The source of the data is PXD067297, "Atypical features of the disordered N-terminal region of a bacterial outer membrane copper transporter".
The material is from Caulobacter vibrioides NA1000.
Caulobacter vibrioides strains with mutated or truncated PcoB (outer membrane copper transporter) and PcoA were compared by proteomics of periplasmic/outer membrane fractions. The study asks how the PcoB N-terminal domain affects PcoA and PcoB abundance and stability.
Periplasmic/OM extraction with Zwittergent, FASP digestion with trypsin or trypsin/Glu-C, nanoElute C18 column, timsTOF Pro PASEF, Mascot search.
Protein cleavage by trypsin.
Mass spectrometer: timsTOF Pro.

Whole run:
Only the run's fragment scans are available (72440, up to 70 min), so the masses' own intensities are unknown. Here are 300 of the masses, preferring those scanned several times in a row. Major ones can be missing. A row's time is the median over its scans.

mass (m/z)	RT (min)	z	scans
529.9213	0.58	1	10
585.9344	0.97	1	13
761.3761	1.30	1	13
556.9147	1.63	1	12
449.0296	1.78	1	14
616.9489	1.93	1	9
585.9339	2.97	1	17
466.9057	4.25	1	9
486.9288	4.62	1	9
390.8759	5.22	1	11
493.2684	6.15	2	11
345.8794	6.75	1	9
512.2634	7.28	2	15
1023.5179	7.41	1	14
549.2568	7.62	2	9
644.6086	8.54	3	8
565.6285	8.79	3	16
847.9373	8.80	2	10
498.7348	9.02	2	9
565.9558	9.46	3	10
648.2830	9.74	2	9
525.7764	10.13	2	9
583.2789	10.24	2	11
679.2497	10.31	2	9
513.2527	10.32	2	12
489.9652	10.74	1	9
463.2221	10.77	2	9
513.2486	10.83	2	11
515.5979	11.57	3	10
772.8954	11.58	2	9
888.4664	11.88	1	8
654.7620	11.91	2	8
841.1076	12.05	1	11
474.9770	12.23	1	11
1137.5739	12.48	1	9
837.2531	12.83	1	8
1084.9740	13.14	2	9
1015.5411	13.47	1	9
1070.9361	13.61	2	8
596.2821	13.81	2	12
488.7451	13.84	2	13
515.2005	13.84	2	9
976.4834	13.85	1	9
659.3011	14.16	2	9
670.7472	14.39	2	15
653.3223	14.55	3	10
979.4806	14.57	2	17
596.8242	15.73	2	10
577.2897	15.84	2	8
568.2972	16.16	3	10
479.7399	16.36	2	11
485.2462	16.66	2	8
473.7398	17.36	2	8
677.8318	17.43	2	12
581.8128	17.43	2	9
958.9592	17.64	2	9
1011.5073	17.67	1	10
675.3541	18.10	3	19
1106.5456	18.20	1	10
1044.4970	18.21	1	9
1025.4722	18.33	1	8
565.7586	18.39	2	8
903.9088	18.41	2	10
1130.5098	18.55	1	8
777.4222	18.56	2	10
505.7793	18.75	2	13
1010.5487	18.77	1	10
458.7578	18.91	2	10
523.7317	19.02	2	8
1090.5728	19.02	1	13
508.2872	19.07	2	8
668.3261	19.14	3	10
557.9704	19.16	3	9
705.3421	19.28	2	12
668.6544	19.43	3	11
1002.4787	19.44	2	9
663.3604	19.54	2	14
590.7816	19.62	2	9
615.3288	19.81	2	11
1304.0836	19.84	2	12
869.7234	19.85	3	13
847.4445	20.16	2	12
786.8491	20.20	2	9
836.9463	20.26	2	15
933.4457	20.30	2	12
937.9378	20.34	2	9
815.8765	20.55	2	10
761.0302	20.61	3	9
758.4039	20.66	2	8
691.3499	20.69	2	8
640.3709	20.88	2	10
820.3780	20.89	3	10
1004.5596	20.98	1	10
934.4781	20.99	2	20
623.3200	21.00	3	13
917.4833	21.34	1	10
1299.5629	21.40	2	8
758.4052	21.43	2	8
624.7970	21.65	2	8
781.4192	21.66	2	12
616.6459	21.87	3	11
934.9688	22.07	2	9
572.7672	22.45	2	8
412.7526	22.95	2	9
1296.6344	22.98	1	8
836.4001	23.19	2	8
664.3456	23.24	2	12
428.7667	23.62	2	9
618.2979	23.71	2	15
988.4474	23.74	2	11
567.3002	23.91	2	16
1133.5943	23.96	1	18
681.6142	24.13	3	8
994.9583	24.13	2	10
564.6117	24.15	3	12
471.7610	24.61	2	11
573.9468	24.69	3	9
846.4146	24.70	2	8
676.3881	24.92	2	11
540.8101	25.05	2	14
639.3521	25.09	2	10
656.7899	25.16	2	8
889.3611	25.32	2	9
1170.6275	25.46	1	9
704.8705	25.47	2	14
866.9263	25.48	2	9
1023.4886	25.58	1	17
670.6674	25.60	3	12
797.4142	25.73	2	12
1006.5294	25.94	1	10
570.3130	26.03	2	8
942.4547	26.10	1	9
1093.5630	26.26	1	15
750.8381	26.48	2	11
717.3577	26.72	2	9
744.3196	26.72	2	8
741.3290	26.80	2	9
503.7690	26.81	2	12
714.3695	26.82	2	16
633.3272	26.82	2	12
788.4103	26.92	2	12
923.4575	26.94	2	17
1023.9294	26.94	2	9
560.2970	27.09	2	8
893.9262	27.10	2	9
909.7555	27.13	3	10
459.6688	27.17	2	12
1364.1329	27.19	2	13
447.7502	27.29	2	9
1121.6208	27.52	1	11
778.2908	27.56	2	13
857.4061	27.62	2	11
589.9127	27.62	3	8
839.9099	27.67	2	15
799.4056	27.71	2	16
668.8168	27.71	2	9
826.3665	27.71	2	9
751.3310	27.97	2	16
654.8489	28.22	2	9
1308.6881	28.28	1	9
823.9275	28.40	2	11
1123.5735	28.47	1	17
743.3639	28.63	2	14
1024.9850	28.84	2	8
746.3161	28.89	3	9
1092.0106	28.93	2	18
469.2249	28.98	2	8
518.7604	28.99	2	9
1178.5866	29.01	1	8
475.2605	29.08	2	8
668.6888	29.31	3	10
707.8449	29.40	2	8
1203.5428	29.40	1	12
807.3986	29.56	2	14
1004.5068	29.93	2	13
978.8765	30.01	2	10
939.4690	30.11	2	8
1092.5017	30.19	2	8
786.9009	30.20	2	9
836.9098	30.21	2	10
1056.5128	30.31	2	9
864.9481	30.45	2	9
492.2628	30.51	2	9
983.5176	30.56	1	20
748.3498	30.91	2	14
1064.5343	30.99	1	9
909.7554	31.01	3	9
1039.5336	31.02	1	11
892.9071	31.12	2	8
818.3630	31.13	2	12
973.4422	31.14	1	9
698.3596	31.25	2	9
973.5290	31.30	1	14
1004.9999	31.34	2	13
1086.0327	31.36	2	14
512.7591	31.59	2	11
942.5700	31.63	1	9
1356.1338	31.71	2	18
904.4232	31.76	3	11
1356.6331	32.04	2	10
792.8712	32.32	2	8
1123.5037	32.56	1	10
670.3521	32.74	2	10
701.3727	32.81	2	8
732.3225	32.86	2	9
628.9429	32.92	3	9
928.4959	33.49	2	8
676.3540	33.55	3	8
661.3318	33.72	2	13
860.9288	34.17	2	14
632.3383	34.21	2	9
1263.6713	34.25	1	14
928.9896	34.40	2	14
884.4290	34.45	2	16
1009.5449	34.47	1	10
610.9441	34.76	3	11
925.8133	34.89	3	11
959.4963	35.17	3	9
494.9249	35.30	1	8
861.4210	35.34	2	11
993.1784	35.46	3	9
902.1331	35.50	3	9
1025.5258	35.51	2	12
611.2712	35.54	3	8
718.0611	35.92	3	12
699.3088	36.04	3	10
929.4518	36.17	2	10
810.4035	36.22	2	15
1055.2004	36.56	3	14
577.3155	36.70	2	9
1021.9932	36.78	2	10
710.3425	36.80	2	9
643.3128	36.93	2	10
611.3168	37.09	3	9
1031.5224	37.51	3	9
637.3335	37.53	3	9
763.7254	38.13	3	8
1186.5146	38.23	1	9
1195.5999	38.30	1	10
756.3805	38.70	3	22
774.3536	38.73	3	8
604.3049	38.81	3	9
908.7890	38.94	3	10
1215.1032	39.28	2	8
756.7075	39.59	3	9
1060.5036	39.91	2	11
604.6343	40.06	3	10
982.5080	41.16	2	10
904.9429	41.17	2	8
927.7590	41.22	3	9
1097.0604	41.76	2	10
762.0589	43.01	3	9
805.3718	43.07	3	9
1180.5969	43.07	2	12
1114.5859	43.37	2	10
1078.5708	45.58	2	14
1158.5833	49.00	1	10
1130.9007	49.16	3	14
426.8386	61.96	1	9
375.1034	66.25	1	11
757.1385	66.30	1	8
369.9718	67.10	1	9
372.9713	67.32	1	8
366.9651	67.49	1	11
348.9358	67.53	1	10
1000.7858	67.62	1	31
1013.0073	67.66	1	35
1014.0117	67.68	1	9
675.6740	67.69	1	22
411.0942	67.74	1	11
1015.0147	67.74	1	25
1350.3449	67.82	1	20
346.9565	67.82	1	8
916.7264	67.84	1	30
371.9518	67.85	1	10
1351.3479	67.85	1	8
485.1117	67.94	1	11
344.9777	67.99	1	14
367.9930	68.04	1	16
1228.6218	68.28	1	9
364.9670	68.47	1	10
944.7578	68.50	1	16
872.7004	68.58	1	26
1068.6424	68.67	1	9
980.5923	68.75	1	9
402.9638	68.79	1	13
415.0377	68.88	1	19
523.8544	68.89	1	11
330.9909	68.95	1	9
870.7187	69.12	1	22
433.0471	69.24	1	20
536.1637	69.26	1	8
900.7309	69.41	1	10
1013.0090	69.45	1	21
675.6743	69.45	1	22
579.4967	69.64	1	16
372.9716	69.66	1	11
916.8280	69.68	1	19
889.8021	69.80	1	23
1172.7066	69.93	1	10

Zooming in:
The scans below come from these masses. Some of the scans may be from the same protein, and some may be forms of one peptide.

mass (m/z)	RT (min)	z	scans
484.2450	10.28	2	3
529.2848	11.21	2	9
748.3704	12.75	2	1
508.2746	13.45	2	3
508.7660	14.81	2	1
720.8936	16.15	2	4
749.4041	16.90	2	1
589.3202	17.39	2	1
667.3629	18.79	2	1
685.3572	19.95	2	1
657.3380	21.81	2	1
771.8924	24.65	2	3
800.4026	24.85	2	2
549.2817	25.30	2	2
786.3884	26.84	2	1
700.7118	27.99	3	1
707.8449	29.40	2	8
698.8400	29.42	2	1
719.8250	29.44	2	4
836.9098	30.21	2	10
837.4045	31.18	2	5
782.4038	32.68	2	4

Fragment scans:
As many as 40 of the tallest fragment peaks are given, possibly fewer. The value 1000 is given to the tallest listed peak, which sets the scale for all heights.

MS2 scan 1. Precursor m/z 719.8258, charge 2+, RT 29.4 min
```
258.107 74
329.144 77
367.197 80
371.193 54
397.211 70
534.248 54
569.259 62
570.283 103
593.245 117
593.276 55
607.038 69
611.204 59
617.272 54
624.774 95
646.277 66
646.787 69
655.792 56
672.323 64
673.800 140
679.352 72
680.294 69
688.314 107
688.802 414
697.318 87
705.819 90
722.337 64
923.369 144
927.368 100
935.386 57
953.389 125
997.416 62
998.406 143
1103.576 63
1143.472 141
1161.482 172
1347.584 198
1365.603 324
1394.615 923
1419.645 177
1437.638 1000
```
Ranking:
1. GAEALGAETFAYSK + an aluminium ion in place of three protons (+23.958 Da) (site open), probability 40%
2. other, probability 60%
Protein: PHB granule-associated protein, phasin2 (CCNA_02242, A0A0H3CBK2), if the peptide is right
Peak assignments:
- b3, 258.107
- b4, 329.144
- b7, 570.283
- y12-18(2+), 646.787
- y12(2+), 655.792
- y8-17, 923.369
- b10-18, 953.389
- y9, 997.416

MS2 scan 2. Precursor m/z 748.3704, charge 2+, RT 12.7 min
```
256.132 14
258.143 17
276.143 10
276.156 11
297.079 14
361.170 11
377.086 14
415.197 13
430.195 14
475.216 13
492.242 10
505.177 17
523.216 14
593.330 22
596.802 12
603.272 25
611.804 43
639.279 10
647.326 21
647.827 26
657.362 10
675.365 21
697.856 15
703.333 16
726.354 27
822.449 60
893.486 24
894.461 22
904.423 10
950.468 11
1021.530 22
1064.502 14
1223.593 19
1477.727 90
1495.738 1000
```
Ranking:
1. TTASNQAFKDGVEK, probability 99%
Protein: PHB granule-associated protein, phasin2 (CCNA_02242, A0A0H3CBK2)
Peak assignments:
- b3-18, 256.132
- y2-18, 258.143
- y2, 276.156
- b4, 361.170
- b5, 475.216
- b6, 603.272
- y11(2+), 611.804
- y12(2+), 647.326
- y12(2+) M+1, 647.827
- y6-18, 657.362
- y6, 675.365
- y13(2+), 697.856
- y7, 822.449
- y8, 893.486
- y9, 1021.530
- b10, 1064.502
- precursor, 1495.738

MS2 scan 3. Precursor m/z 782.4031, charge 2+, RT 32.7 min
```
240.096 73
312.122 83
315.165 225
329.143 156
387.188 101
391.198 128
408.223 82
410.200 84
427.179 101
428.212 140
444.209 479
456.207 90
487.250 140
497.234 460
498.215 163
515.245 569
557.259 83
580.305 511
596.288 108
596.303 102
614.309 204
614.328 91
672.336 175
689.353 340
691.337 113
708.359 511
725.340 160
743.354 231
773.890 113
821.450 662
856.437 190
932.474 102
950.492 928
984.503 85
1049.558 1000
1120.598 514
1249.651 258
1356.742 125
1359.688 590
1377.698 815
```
Ranking:
1. SVQEAVELQTAW[Trp->Kynurenin]AK, probability 90%
Protein: PHB granule-associated protein, phasin2 (CCNA_02242, A0A0H3CBK2)
Peak assignments:
- b3, 315.165
- internal QEA, 329.143
- y3-17, 391.198
- y3, 408.223
- b4-17, 427.179
- internal VQEA, 428.212
- b4, 444.209
- a5, 487.250
- b5-18, 497.234
- b5-17, 498.215
- b5, 515.245
- y5, 580.305
- b6-18, 596.303
- b6, 614.309
- y12(2+), 689.353
- y6-17, 691.337
- y6, 708.359
- b7-18, 725.340
- b7, 743.354
- precursor-17(2+), 773.890
- y7, 821.450
- b8, 856.437
- y8-18, 932.474
- y8, 950.492
- b9, 984.503
- y9, 1049.558
- y10, 1120.598
- y11, 1249.651
- y12-18, 1359.688
- y12, 1377.698

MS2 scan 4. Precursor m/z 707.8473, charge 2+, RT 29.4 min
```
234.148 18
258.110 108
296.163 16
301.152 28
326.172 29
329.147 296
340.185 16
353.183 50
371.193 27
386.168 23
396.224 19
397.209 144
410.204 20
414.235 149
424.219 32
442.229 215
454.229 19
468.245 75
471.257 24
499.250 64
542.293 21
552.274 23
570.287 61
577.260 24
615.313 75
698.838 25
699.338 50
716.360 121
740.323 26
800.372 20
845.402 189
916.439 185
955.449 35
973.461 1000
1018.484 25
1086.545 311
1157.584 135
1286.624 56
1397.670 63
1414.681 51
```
Ranking:
1. GAEALGAETFAYSK, probability 99%
Protein: PHB granule-associated protein, phasin2 (CCNA_02242, A0A0H3CBK2)
Peak assignments:
- y2, 234.148
- b3, 258.110
- a4, 301.152
- b4, 329.147
- internal EALG, 371.193
- y3, 397.209
- a5, 414.235
- b5-18, 424.219
- b5, 442.229
- y4, 468.245
- a6, 471.257
- b6, 499.250
- a7, 542.293
- b7-18, 552.274
- b7, 570.287
- y5, 615.313
- precursor-18(2+), 698.838
- b8, 699.338
- y6, 716.360
- b9, 800.372
- y7, 845.402
- y8, 916.439
- y9-18, 955.449
- y9, 973.461
- b11, 1018.484
- y10, 1086.545
- y11, 1157.584
- y12, 1286.624
- precursor, 1414.681

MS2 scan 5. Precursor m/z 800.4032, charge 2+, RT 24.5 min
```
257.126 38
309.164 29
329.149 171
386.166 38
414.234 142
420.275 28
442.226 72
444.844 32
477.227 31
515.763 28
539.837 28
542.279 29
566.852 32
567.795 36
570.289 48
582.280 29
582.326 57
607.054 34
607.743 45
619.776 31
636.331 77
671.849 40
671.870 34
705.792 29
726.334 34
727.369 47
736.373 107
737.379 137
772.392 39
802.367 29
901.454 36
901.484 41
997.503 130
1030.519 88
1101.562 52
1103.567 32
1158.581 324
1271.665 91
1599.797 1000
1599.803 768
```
Against scan 4, this peptide measures about 185.11 Da heavier. Shared peaks include that scan's b4, b5 and b7. Shifted by that mass: that scan's y3 to 582.326 (y4 here), y6 to 901.484 (y7 here), y7 to 1030.519 (y8 here), y8 to 1101.562 (y9 here), y9 to 1158.581 (y10 here).
Ranking:
1. GAEALGAETFAYSK[Carbamidomethyl]K, probability 65%
2. GAEALGAETFAYSKK[Carbamidomethyl], probability 5%
3. other, probability 30%
Protein: PHB granule-associated protein, phasin2 (CCNA_02242, A0A0H3CBK2), if the peptide is right
Peak assignments (best match):
- b4, 329.149
- a5, 414.234
- b5, 442.226
- y8(2+), 515.763
- y9-18(2+), 542.279
- b7, 570.289
- y4, 582.326
- y11(2+), 636.331
- y12(2+), 671.849
- y13-18(2+), 727.369
- y13(2+), 736.373
- y7, 901.484
- y8, 1030.519
- y9, 1101.562
- y10, 1158.581
- y11, 1271.665
- precursor, 1599.803

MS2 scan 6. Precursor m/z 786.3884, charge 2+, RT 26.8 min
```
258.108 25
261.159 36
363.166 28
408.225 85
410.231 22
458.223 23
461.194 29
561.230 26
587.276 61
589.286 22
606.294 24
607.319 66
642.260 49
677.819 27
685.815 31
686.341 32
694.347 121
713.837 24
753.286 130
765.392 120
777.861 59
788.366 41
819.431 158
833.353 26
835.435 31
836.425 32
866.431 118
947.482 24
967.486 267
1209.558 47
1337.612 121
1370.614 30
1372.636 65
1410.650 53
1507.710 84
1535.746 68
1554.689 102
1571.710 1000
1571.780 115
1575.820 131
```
Ranking:
1. TVEQFTTASNQAFK, probability 99%
Protein: PHB granule-associated protein, phasin2 (CCNA_02242, A0A0H3CBK2)
Peak assignments:
- b4, 458.223
- b5-18, 587.276
- y5, 607.319
- y12-17(2+), 677.819
- y12(2+), 686.341
- y6, 694.347
- y7, 765.392
- precursor-17(2+), 777.861
- y8, 866.431
- y9, 967.486

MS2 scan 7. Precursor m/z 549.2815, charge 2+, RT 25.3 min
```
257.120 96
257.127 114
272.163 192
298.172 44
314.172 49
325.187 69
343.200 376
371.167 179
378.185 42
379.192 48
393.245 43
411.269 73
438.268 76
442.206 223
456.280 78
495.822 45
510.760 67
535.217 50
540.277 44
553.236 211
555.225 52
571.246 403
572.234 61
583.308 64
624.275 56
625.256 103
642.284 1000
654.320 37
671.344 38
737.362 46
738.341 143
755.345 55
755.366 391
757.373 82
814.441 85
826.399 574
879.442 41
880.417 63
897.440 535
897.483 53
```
Ranking:
1. SLAALAEANTH, probability 99%
Protein: PHB granule-associated protein, phasin2 (CCNA_02242, A0A0H3CBK2)
Peak assignments:
- y2, 257.127
- b3, 272.163
- internal LAE, 314.172
- b4-18, 325.187
- b4, 343.200
- y3, 371.167
- y7(2+), 378.185
- b5-18, 438.268
- y4, 442.206
- b5, 456.280
- precursor-18(2+), 540.277
- y5-18, 553.236
- y5, 571.246
- y6-18, 624.275
- y6-17, 625.256
- y6, 642.284
- y7-18, 737.362
- y7-17, 738.341
- y7, 755.366
- y8, 826.399
- y9-18, 879.442
- y9-17, 880.417
- y9, 897.440

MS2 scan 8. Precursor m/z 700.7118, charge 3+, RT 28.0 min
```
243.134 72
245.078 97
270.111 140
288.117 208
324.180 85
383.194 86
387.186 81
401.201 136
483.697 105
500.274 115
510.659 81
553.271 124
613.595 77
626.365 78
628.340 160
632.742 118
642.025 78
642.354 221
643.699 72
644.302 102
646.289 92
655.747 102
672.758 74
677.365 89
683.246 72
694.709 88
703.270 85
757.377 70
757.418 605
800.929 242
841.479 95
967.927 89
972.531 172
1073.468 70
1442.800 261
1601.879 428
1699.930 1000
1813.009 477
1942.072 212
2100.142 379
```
Ranking:
1. ASEIVSASIKDSVK[Carbamidomethyl]PLNER, probability 20%
2. ASEIVSASIK[Carbamidomethyl]DSVKPLNER, probability 15%
3. other, probability 65%
Protein: PHB granule-associated protein, phasin2 (CCNA_02242, A0A0H3CBK2), if the peptide is right
Peak assignments (best match):
- internal EI, 243.134
- b3-18, 270.111
- b3, 288.117
- b4-18, 383.194
- b4, 401.201
- b5, 500.274
- y5, 628.340
- precursor-18(3+), 694.709
- y13(2+), 757.418
- y14(2+), 800.929
- y12, 1442.800
- y15, 1699.930
- y16, 1813.009
- y17, 1942.072

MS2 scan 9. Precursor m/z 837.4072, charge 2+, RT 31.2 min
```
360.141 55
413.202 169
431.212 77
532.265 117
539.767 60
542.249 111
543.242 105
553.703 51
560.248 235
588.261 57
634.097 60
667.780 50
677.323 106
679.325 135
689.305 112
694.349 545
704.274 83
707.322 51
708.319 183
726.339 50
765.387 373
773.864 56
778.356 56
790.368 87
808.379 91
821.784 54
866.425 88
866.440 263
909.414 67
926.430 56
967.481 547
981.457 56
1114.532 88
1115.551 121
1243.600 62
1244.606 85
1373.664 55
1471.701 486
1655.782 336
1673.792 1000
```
Against scan 6, this peptide measures about 102.04 Da heavier. The peaks in common include scan 6's y6, y7, y8 and y9. Moved by the same mass: that scan's b4 to 560.248 (b5 here).
Ranking:
1. TTVEQ[Deamidated]FTTASNQAFK, probability 99%
Protein: PHB granule-associated protein, phasin2 (CCNA_02242, A0A0H3CBK2)
Peak assignments:
- b4-18, 413.202
- b4, 431.212
- b5-18, 542.249
- b5, 560.248
- y6-17, 677.323
- a6, 679.325
- b6-18, 689.305
- y6, 694.349
- b6, 707.322
- y7, 765.387
- y14-17(2+), 778.356
- b7-18, 790.368
- b7, 808.379
- y8, 866.440
- b8, 909.414
- y9, 967.481
- y10, 1114.532
- y11, 1243.600
- y11 M+1, 1244.606
- y13, 1471.701
- precursor, 1673.792

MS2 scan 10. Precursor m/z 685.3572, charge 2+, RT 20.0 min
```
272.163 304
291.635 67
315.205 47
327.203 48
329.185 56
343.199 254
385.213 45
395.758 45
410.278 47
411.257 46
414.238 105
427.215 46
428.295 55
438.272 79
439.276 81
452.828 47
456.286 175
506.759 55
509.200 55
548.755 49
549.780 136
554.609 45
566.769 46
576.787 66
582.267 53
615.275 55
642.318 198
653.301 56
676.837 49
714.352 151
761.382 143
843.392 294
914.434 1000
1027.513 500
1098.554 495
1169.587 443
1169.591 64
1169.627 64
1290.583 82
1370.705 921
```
Ranking:
1. SLAALAEANTH[Carbamidomethyl]SK, probability 50%
2. SLAALAEANTHSK[Carbamidomethyl], probability 20%
3. other, probability 30%
Protein: PHB granule-associated protein, phasin2 (CCNA_02242, A0A0H3CBK2), if the peptide is right
Peak assignments (best match):
- b3, 272.163
- a4, 315.205
- internal AALA, 327.203
- b4, 343.199
- b5-18, 438.272
- b5, 456.286
- y10(2+), 549.780
- y11-17(2+), 576.787
- precursor-17(2+), 676.837
- y6, 714.352
- y7, 843.392
- y8, 914.434
- y9, 1027.513
- y10, 1098.554
- y11, 1169.591

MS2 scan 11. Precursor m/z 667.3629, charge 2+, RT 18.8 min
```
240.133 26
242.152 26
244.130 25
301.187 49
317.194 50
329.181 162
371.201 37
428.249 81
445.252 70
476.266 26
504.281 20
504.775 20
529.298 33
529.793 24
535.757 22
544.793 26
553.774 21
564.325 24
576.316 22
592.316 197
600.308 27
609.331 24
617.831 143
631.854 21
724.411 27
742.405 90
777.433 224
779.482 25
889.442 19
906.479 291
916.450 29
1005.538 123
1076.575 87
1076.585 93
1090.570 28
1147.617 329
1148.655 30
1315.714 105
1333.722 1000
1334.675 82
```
Ranking:
1. VSAAVEK[Carbamidomethyl]FQAAR, probability 75%
2. other, probability 25%
Protein: PHB granule-associated protein, phasin2 (CCNA_02242, A0A0H3CBK2), if the peptide is right
Peak assignments:
- b3-18, 240.133
- a4, 301.187
- y3, 317.194
- b4, 329.181
- b5, 428.249
- y4, 445.252
- y9-18(2+), 529.793
- b10(2+), 544.793
- y5, 592.316
- y11(2+), 617.831
- b7, 742.405
- y6, 777.433
- y7-17, 889.442
- y7, 906.479
- y8, 1005.538
- y9, 1076.585
- y10, 1147.617
- precursor, 1333.722

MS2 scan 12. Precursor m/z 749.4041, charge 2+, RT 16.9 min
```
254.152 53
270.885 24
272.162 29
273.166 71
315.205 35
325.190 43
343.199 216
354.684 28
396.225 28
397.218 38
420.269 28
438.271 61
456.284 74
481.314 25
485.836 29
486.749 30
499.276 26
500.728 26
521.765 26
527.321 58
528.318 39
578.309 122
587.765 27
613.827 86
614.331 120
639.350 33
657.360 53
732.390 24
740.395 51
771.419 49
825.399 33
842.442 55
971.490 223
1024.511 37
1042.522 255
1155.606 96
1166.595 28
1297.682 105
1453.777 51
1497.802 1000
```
Compared with scan 7, the neutral mass is about 400.25 Da heavier. Recurring here: that scan's b3, b4 and b5. Shifted by that mass: that scan's y2 to 657.360 (y5 here), y3 to 771.419 (y6 here), y4 to 842.442 (y7 here), y5 to 971.490 (y8 here), y6 to 1042.522 (y9 here).
Ranking:
1. SLAALAEANTHSK[Carbamidomethyl]K, probability 65%
2. SLAALAEANTHSKK[Carbamidomethyl], probability 5%
3. other, probability 30%
Protein: PHB granule-associated protein, phasin2 (CCNA_02242, A0A0H3CBK2), if the peptide is right
Peak assignments (best match):
- b3-18, 254.152
- b3, 272.162
- y2-17, 315.205
- b4-18, 325.190
- b4, 343.199
- b5-18, 438.271
- b5, 456.284
- y9(2+), 521.765
- b6, 527.321
- y10(2+), 578.309
- y11(2+), 613.827
- y11(2+) M+1, 614.331
- y5-18, 639.350
- y5, 657.360
- precursor-18(2+), 740.395
- y6, 771.419
- y7, 842.442
- y8, 971.490
- y9-18, 1024.511
- y9, 1042.522
- y10, 1155.606
- b12, 1166.595
- y12, 1297.682
- precursor, 1497.802

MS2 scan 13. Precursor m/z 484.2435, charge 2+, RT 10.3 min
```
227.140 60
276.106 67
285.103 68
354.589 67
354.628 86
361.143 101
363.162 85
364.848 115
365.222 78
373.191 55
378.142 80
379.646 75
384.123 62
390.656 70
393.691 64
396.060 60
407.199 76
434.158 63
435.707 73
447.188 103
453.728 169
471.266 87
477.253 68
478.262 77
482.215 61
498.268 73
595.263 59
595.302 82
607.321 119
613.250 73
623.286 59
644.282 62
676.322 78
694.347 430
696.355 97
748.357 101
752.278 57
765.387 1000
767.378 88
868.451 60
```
Relative to scan 6, this peptide measures about 604.29 Da lighter. Recurring here: scan 6's y5, y6 and y7.
Ranking:
1. TTASNQAFK, probability 98%
Protein: PHB granule-associated protein, phasin2 (CCNA_02242, A0A0H3CBK2)
Peak assignments:
- y3, 365.222
- y5, 607.321
- y6, 694.347
- y7-17, 748.357
- y7, 765.387

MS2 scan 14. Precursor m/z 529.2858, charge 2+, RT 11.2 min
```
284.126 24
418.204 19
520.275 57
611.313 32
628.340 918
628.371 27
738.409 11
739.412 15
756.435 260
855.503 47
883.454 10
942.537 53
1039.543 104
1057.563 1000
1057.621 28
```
Ranking:
1. DSVKPLNER, probability 99%
Protein: PHB granule-associated protein, phasin2 (CCNA_02242, A0A0H3CBK2)
Peak assignments:
- b3-18, 284.126
- y3, 418.204
- precursor-18(2+), 520.275
- y5-17, 611.313
- y5, 628.340
- y6-17, 739.412
- y6, 756.435
- y7, 855.503
- b8, 883.454
- y8, 942.537
- precursor, 1057.563

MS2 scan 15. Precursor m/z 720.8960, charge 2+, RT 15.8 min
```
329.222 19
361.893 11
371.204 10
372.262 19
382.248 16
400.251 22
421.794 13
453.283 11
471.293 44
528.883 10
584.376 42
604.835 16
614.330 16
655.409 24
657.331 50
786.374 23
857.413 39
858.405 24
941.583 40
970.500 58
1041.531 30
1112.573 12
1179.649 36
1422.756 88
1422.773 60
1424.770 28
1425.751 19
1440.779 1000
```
Ranking:
1. KSLAALAEANTHSK, probability 99%
Protein: PHB granule-associated protein, phasin2 (CCNA_02242, A0A0H3CBK2)
Peak assignments:
- b3, 329.222
- y3, 371.204
- a4, 372.262
- b4-18, 382.248
- b4, 400.251
- b5-18, 453.283
- b5, 471.293
- b6, 584.376
- b7, 655.409
- y6, 657.331
- y7, 786.374
- y8, 857.413
- y9, 970.500
- y10, 1041.531
- y11, 1112.573
- precursor, 1440.779

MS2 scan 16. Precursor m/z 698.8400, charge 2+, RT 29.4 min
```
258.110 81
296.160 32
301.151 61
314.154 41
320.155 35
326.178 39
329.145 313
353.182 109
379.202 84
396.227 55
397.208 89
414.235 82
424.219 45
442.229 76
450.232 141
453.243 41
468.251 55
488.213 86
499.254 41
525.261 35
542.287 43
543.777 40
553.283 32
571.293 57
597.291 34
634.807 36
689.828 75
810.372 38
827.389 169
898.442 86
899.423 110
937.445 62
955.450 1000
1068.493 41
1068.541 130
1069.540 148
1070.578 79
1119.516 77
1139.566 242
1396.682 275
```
Ranking:
1. GAEALGAET[Dehydrated]FAYSK, probability 50%
2. GAEALGAETFAYS[Dehydrated]K, probability 20%
3. GAEALGAE[Dehydrated]TFAYSK, probability 20%
Protein: PHB granule-associated protein, phasin2 (CCNA_02242, A0A0H3CBK2)
Peak assignments (best match):
- b3, 258.110
- a4, 301.151
- b4, 329.145
- y3-18, 379.202
- y3, 397.208
- a5, 414.235
- b5-18, 424.219
- b5, 442.229
- y4-18, 450.232
- y4, 468.251
- b6, 499.254
- y12(2+), 634.807
- precursor-18(2+), 689.828
- y7-17, 810.372
- y7, 827.389
- y8, 898.442
- y9-18, 937.445
- y9, 955.450
- y10, 1068.541
- y10 M+1, 1069.540
- y11, 1139.566

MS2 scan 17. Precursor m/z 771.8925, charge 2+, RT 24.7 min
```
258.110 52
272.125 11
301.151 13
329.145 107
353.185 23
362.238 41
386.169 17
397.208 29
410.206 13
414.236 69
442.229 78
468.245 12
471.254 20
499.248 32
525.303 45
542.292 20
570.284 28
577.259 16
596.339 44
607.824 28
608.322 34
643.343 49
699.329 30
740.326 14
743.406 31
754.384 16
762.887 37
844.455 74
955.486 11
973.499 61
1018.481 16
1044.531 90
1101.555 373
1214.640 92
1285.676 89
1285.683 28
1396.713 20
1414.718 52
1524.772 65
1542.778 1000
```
Compared with scan 4, the neutral mass is about 128.09 Da heavier. The peaks in common include that scan's b3, b4, b5, b6, b7, b8 and b11. Moved by the same mass: scan 4's y2 to 362.238 (y3 here), y3 to 525.303 (y4 here), y4 to 596.339 (y5 here), y5 to 743.406 (y6 here), y6 to 844.455 (y7 here).
Ranking:
1. GAEALGAETFAYSKK, probability 99%
Protein: PHB granule-associated protein, phasin2 (CCNA_02242, A0A0H3CBK2)
Peak assignments:
- b3, 258.110
- internal AEA, 272.125
- a4, 301.151
- b4, 329.145
- y3, 362.238
- a5, 414.236
- b5, 442.229
- a6, 471.254
- b6, 499.248
- y4, 525.303
- a7, 542.292
- b7, 570.284
- y5, 596.339
- y11(2+), 607.824
- y11(2+) M+1, 608.322
- y12(2+), 643.343
- b8, 699.329
- y6, 743.406
- precursor-18(2+), 762.887
- y7, 844.455
- y8-18, 955.486
- y8, 973.499
- b11, 1018.481
- y9, 1044.531
- y10, 1101.555
- y11, 1214.640
- y12, 1285.676
- y13-18, 1396.713
- y13, 1414.718
- precursor, 1542.778

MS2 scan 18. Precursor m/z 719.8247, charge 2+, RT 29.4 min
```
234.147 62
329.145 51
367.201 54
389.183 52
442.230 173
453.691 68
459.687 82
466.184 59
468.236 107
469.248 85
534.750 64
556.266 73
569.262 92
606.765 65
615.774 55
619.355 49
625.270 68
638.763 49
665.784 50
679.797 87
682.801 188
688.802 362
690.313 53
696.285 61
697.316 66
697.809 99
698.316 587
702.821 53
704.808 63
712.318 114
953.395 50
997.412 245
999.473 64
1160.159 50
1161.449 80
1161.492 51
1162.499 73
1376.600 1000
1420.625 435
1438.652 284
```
Ranking:
1. GAEALGAETFAYSK with an aluminium ion in place of three protons (+23.958 Da); the site is not settled, probability 40%
2. other, probability 60%
Protein: PHB granule-associated protein, phasin2 (CCNA_02242, A0A0H3CBK2), if the peptide is right
Peak assignments:
- y2, 234.147
- b4, 329.145
- b5, 442.230
- y4, 468.236
- y13-17(2+), 682.801
- b10-18, 953.395
- y9, 997.412

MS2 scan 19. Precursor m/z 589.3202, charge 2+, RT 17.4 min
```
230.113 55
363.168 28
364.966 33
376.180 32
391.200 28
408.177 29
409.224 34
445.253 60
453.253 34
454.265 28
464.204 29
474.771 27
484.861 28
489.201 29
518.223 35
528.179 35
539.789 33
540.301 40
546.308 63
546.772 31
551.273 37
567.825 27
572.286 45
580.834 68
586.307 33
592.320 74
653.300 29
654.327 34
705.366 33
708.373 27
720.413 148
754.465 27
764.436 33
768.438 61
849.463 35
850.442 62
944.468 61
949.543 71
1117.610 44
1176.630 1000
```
Ranking:
1. SAAVEKFQAAR, probability 99%
Protein: PHB granule-associated protein, phasin2 (CCNA_02242, A0A0H3CBK2)
Peak assignments:
- b3, 230.113
- y4, 445.253
- y8(2+), 474.771
- y5, 592.320
- y6, 720.413
- y7, 849.463

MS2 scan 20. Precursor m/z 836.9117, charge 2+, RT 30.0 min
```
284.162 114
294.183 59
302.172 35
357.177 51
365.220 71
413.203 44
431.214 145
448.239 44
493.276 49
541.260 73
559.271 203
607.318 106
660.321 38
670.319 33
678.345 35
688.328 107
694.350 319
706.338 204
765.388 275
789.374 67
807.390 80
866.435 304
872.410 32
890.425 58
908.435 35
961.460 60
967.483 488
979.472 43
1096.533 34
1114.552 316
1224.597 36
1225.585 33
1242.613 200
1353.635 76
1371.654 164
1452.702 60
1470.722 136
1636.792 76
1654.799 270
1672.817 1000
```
Relative to scan 9, this peptide measures about 0.99 Da lighter. Shared peaks include that scan's b4, y6, y7, y8, y9 and y10. Shifted by that mass: that scan's b5 to 559.271, b6 to 706.338, b7 to 807.390, b8 to 908.435, y11 to 1242.613.
Ranking:
1. TTVEQFTTASNQAFK, probability 99%
Protein: PHB granule-associated protein, phasin2 (CCNA_02242, A0A0H3CBK2)
Peak assignments:
- b3-18, 284.162
- y2, 294.183
- b3, 302.172
- internal VEQ, 357.177
- y3, 365.220
- b4-18, 413.203
- b4, 431.214
- y4, 493.276
- b5-18, 541.260
- b5, 559.271
- y5, 607.318
- a6, 678.345
- b6-18, 688.328
- y6, 694.350
- b6, 706.338
- y7, 765.388
- b7-18, 789.374
- b7, 807.390
- y8, 866.435
- b8-18, 890.425
- b8, 908.435
- b9-18, 961.460
- y9, 967.483
- b9, 979.472
- y10-18, 1096.533
- y10, 1114.552
- y11-18, 1224.597
- y11-17, 1225.585
- y11, 1242.613
- y12-18, 1353.635
- y12, 1371.654
- y13-18, 1452.702
- y13, 1470.722
- precursor, 1672.817

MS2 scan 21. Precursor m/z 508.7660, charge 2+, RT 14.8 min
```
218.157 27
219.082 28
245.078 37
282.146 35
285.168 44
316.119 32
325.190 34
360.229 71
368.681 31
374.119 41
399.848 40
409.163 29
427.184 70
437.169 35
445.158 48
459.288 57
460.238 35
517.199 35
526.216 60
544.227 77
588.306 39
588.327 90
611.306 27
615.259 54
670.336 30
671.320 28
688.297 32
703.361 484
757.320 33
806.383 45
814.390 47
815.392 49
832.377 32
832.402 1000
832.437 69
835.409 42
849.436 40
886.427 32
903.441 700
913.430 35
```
Ranking:
1. LAEDQ[Deamidated]VAAAK, probability 99%
Protein: PHB granule-associated protein, phasin2 (CCNA_02242, A0A0H3CBK2)
Peak assignments:
- internal ED, 245.078
- y4, 360.229
- internal EDQ[Deamidated], 374.119
- internal AEDQ[Deamidated], 445.158
- y5, 459.288
- y6, 588.327
- y7, 703.361
- y8-18, 814.390
- y8-17, 815.392
- y8, 832.402
- y9-17, 886.427
- y9, 903.441

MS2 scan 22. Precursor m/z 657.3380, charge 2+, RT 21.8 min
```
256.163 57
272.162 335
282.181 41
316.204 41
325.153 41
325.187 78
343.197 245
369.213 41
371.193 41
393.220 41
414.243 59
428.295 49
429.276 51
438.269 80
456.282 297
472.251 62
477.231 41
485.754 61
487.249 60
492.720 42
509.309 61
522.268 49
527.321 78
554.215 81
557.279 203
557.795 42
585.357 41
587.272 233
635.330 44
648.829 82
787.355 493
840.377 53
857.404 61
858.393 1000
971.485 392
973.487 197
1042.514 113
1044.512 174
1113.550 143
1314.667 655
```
Relative to scan 7, the neutral mass is about 216.11 Da heavier. Recurring here: scan 7's b3, b4 and b5. Moved by the same mass: scan 7's y3 to 587.272 (y5 here), y5 to 787.355 (y7 here), y6 to 858.393 (y8 here), y7 to 971.485 (y9 here), y8 to 1042.514 (y10 here).
Ranking:
1. SLAALAEAN[Deamidated]THSK, probability 98%
Protein: PHB granule-associated protein, phasin2 (CCNA_02242, A0A0H3CBK2)
Peak assignments:
- internal LAA, 256.163
- b3, 272.162
- b4-18, 325.187
- b4, 343.197
- b5-18, 438.269
- b5, 456.282
- y4, 472.251
- b6-18, 509.309
- b6, 527.321
- y11(2+), 557.279
- y5, 587.272
- precursor-17(2+), 648.829
- y7, 787.355
- y8-18, 840.377
- y8, 858.393
- y9, 971.485
- y10, 1042.514
- y11, 1113.550

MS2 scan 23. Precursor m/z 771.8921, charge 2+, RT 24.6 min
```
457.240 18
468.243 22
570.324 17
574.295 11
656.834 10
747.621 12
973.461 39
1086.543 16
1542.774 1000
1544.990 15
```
Compared with scan 4, the neutral mass is about 128.09 Da heavier. Recurring here: that scan's y4, y9 and y10. Shifted by that mass: scan 4's b4 to 457.240 (b5 here), b5 to 570.324 (b6 here).
Ranking:
1. KGAEALGAETFAYSK, probability 60%
2. other, probability 40%
Protein: PHB granule-associated protein, phasin2 (CCNA_02242, A0A0H3CBK2), if the peptide is right
Peak assignments:
- b5, 457.240
- y4, 468.243
- b6, 570.324
- y9, 973.461
- y10, 1086.543
- precursor, 1542.774

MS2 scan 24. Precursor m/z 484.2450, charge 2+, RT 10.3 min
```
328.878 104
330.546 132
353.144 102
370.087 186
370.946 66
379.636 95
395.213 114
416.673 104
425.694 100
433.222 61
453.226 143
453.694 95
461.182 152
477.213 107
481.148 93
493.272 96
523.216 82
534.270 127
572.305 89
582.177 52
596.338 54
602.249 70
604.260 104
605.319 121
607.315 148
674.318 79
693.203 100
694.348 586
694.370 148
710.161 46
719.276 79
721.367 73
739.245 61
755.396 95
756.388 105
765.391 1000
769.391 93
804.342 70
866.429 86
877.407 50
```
Same precursor as scan 13 and at about the same time. Recurring here: scan 13's y5, y6 and y7.
Ranking:
1. TTASNQAFK, probability 99%
Protein: PHB granule-associated protein, phasin2 (CCNA_02242, A0A0H3CBK2)
Peak assignments:
- y4, 493.272
- y5, 607.315
- b7, 674.318
- y6, 694.348
- y7, 765.391
- b8-17, 804.342
- y8, 866.429

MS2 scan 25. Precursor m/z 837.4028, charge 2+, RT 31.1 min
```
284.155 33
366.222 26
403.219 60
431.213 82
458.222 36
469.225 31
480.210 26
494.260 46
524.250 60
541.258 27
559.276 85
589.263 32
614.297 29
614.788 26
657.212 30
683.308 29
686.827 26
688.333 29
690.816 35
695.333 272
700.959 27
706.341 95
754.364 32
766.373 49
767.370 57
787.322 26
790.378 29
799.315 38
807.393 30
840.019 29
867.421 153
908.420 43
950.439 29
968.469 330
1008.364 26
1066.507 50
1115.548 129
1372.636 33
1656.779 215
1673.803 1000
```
Compared with scan 20, this peptide measures about 0.98 Da heavier. The peaks in common include that scan's b4, b5, b6 and b7. Shifted by that mass: that scan's y4 to 494.260, y6 to 695.333, y7 to 766.373, y8 to 867.421, y9 to 968.469.
Ranking:
1. TTVEQFTTASNQ[Deamidated]AFK, probability 90%
2. TTVEQFTTASN[Deamidated]QAFK, probability 5%
Protein: PHB granule-associated protein, phasin2 (CCNA_02242, A0A0H3CBK2)
Peak assignments (best match):
- a4, 403.219
- b4, 431.213
- internal TVEQ, 458.222
- y4, 494.260
- b5-18, 541.258
- b5, 559.276
- y12(2+), 686.827
- b6-18, 688.333
- y6, 695.333
- b6, 706.341
- y7, 766.373
- b7, 807.393
- y8, 867.421
- y9, 968.469
- b10, 1066.507
- y10, 1115.548
- y12, 1372.636
- precursor, 1673.803

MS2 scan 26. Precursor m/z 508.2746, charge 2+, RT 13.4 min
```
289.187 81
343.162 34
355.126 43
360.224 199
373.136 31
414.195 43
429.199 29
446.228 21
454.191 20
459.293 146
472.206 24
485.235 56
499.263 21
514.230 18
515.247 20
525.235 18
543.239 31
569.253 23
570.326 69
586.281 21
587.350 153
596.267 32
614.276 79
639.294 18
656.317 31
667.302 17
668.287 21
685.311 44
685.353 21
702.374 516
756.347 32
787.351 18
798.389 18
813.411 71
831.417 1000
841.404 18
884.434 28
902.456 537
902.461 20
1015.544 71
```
Relative to scan 21, the neutral mass is about 0.98 Da lighter. The peaks in common include that scan's y4 and y5. Moved by the same mass: scan 21's y6 to 587.350, y7 to 702.374, y8 to 831.417, y9 to 902.456.
Ranking:
1. LAEDQVAAAK, probability 99%
Protein: PHB granule-associated protein, phasin2 (CCNA_02242, A0A0H3CBK2)
Peak assignments:
- y3, 289.187
- internal DQV, 343.162
- internal EDQ-18, 355.126
- y4, 360.224
- internal EDQ, 373.136
- internal DQVA, 414.195
- b4, 429.199
- y5, 459.293
- internal EDQV, 472.206
- precursor-18(2+), 499.263
- y6-17, 570.326
- y6, 587.350
- b6-17, 639.294
- b6, 656.317
- y7-17, 685.353
- y7, 702.374
- b8, 798.389
- y8-18, 813.411
- y8, 831.417
- y9-18, 884.434
- y9, 902.456
- precursor, 1015.544

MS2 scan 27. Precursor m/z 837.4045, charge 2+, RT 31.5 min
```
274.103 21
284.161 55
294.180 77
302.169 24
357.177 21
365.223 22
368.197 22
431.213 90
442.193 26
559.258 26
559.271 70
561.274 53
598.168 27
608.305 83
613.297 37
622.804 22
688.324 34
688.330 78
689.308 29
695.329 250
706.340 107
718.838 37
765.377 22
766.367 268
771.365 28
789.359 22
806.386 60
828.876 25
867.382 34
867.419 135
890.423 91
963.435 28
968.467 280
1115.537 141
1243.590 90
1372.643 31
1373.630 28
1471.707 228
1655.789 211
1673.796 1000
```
The same precursor as scan 25 and at about the same time. Recurring here: that scan's b5, b6, y6, y7, y8, y9, y10 and y12.
Ranking:
1. TTVEQFTTASNQ[Deamidated]AFK, probability 55%
2. TTVEQFTTASN[Deamidated]QAFK, probability 40%
Protein: PHB granule-associated protein, phasin2 (CCNA_02242, A0A0H3CBK2)
Peak assignments (best match):
- b3-18, 284.161
- y2, 294.180
- b3, 302.169
- internal VEQ, 357.177
- y3, 365.223
- b4, 431.213
- b5, 559.271
- y5, 608.305
- y11-18(2+), 613.297
- b6-18, 688.330
- b6-17, 689.308
- y6, 695.329
- b6, 706.340
- y7, 766.367
- precursor-17(2+), 828.876
- y8, 867.419
- b8-18, 890.423
- y9, 968.467
- y10, 1115.537
- y11, 1243.590
- y12, 1372.643
- y13, 1471.707
- precursor, 1673.796

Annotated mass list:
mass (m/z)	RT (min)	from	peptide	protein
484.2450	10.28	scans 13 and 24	TTASNQAFK	PHB granule-associated protein, phasin2 (A0A0H3CBK2)
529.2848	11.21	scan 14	DSVKPLNER	PHB granule-associated protein, phasin2 (A0A0H3CBK2)
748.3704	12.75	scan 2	TTASNQAFKDGVEK	PHB granule-associated protein, phasin2 (A0A0H3CBK2)
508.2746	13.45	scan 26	LAEDQVAAAK	PHB granule-associated protein, phasin2 (A0A0H3CBK2)
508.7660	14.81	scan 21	LAEDQ[Deamidated]VAAAK	PHB granule-associated protein, phasin2 (A0A0H3CBK2)
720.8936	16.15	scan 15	KSLAALAEANTHSK	PHB granule-associated protein, phasin2 (A0A0H3CBK2)
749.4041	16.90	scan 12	SLAALAEANTHSK[Carbamidomethyl]K (uncertain)	PHB granule-associated protein, phasin2 (A0A0H3CBK2), if the peptide is right
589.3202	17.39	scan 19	SAAVEKFQAAR	PHB granule-associated protein, phasin2 (A0A0H3CBK2)
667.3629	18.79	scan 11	VSAAVEK[Carbamidomethyl]FQAAR (uncertain)	PHB granule-associated protein, phasin2 (A0A0H3CBK2), if the peptide is right
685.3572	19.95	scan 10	SLAALAEANTH[Carbamidomethyl]SK (only a guess)	PHB granule-associated protein, phasin2 (A0A0H3CBK2), if the peptide is right
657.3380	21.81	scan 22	SLAALAEAN[Deamidated]THSK	PHB granule-associated protein, phasin2 (A0A0H3CBK2)
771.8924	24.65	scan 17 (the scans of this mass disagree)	GAEALGAETFAYSKK	PHB granule-associated protein, phasin2 (A0A0H3CBK2)
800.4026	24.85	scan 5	GAEALGAETFAYSK[Carbamidomethyl]K (uncertain)	PHB granule-associated protein, phasin2 (A0A0H3CBK2), if the peptide is right
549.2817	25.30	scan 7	SLAALAEANTH	PHB granule-associated protein, phasin2 (A0A0H3CBK2)
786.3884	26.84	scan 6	TVEQFTTASNQAFK	PHB granule-associated protein, phasin2 (A0A0H3CBK2)
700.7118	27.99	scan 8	ASEIVSASIKDSVK[Carbamidomethyl]PLNER (only a guess)	PHB granule-associated protein, phasin2 (A0A0H3CBK2), if the peptide is right
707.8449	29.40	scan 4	GAEALGAETFAYSK	PHB granule-associated protein, phasin2 (A0A0H3CBK2)
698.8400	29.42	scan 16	GAEALGAET[Dehydrated]FAYSK (site uncertain)	PHB granule-associated protein, phasin2 (A0A0H3CBK2)
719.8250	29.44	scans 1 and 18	GAEALGAETFAYSK + an aluminium ion in place of three protons (+23.958 Da) (site open) (only a guess)	PHB granule-associated protein, phasin2 (A0A0H3CBK2), if the peptide is right
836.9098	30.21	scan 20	TTVEQFTTASNQAFK	PHB granule-associated protein, phasin2 (A0A0H3CBK2)
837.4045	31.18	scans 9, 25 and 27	TTVEQ[Deamidated]FTTASNQAFK	PHB granule-associated protein, phasin2 (A0A0H3CBK2)
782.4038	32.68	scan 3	SVQEAVELQTAW[Trp->Kynurenin]AK	PHB granule-associated protein, phasin2 (A0A0H3CBK2)

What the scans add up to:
- Scans 2, 3, 4, 6, 7, 9, 13, 14, 15, 16, 17, 19, 20, 21, 22, 24, 25, 26 and 27: 13 peptides of PHB granule-associated protein, phasin2 (CCNA_02242, A0A0H3CBK2). These scans cover residues 9-41, 57-81, 88-101, 124-132 and 134-144 of its 144 residues. Scans 1, 5, 8, 10, 11, 12, 18 and 23 may belong here too.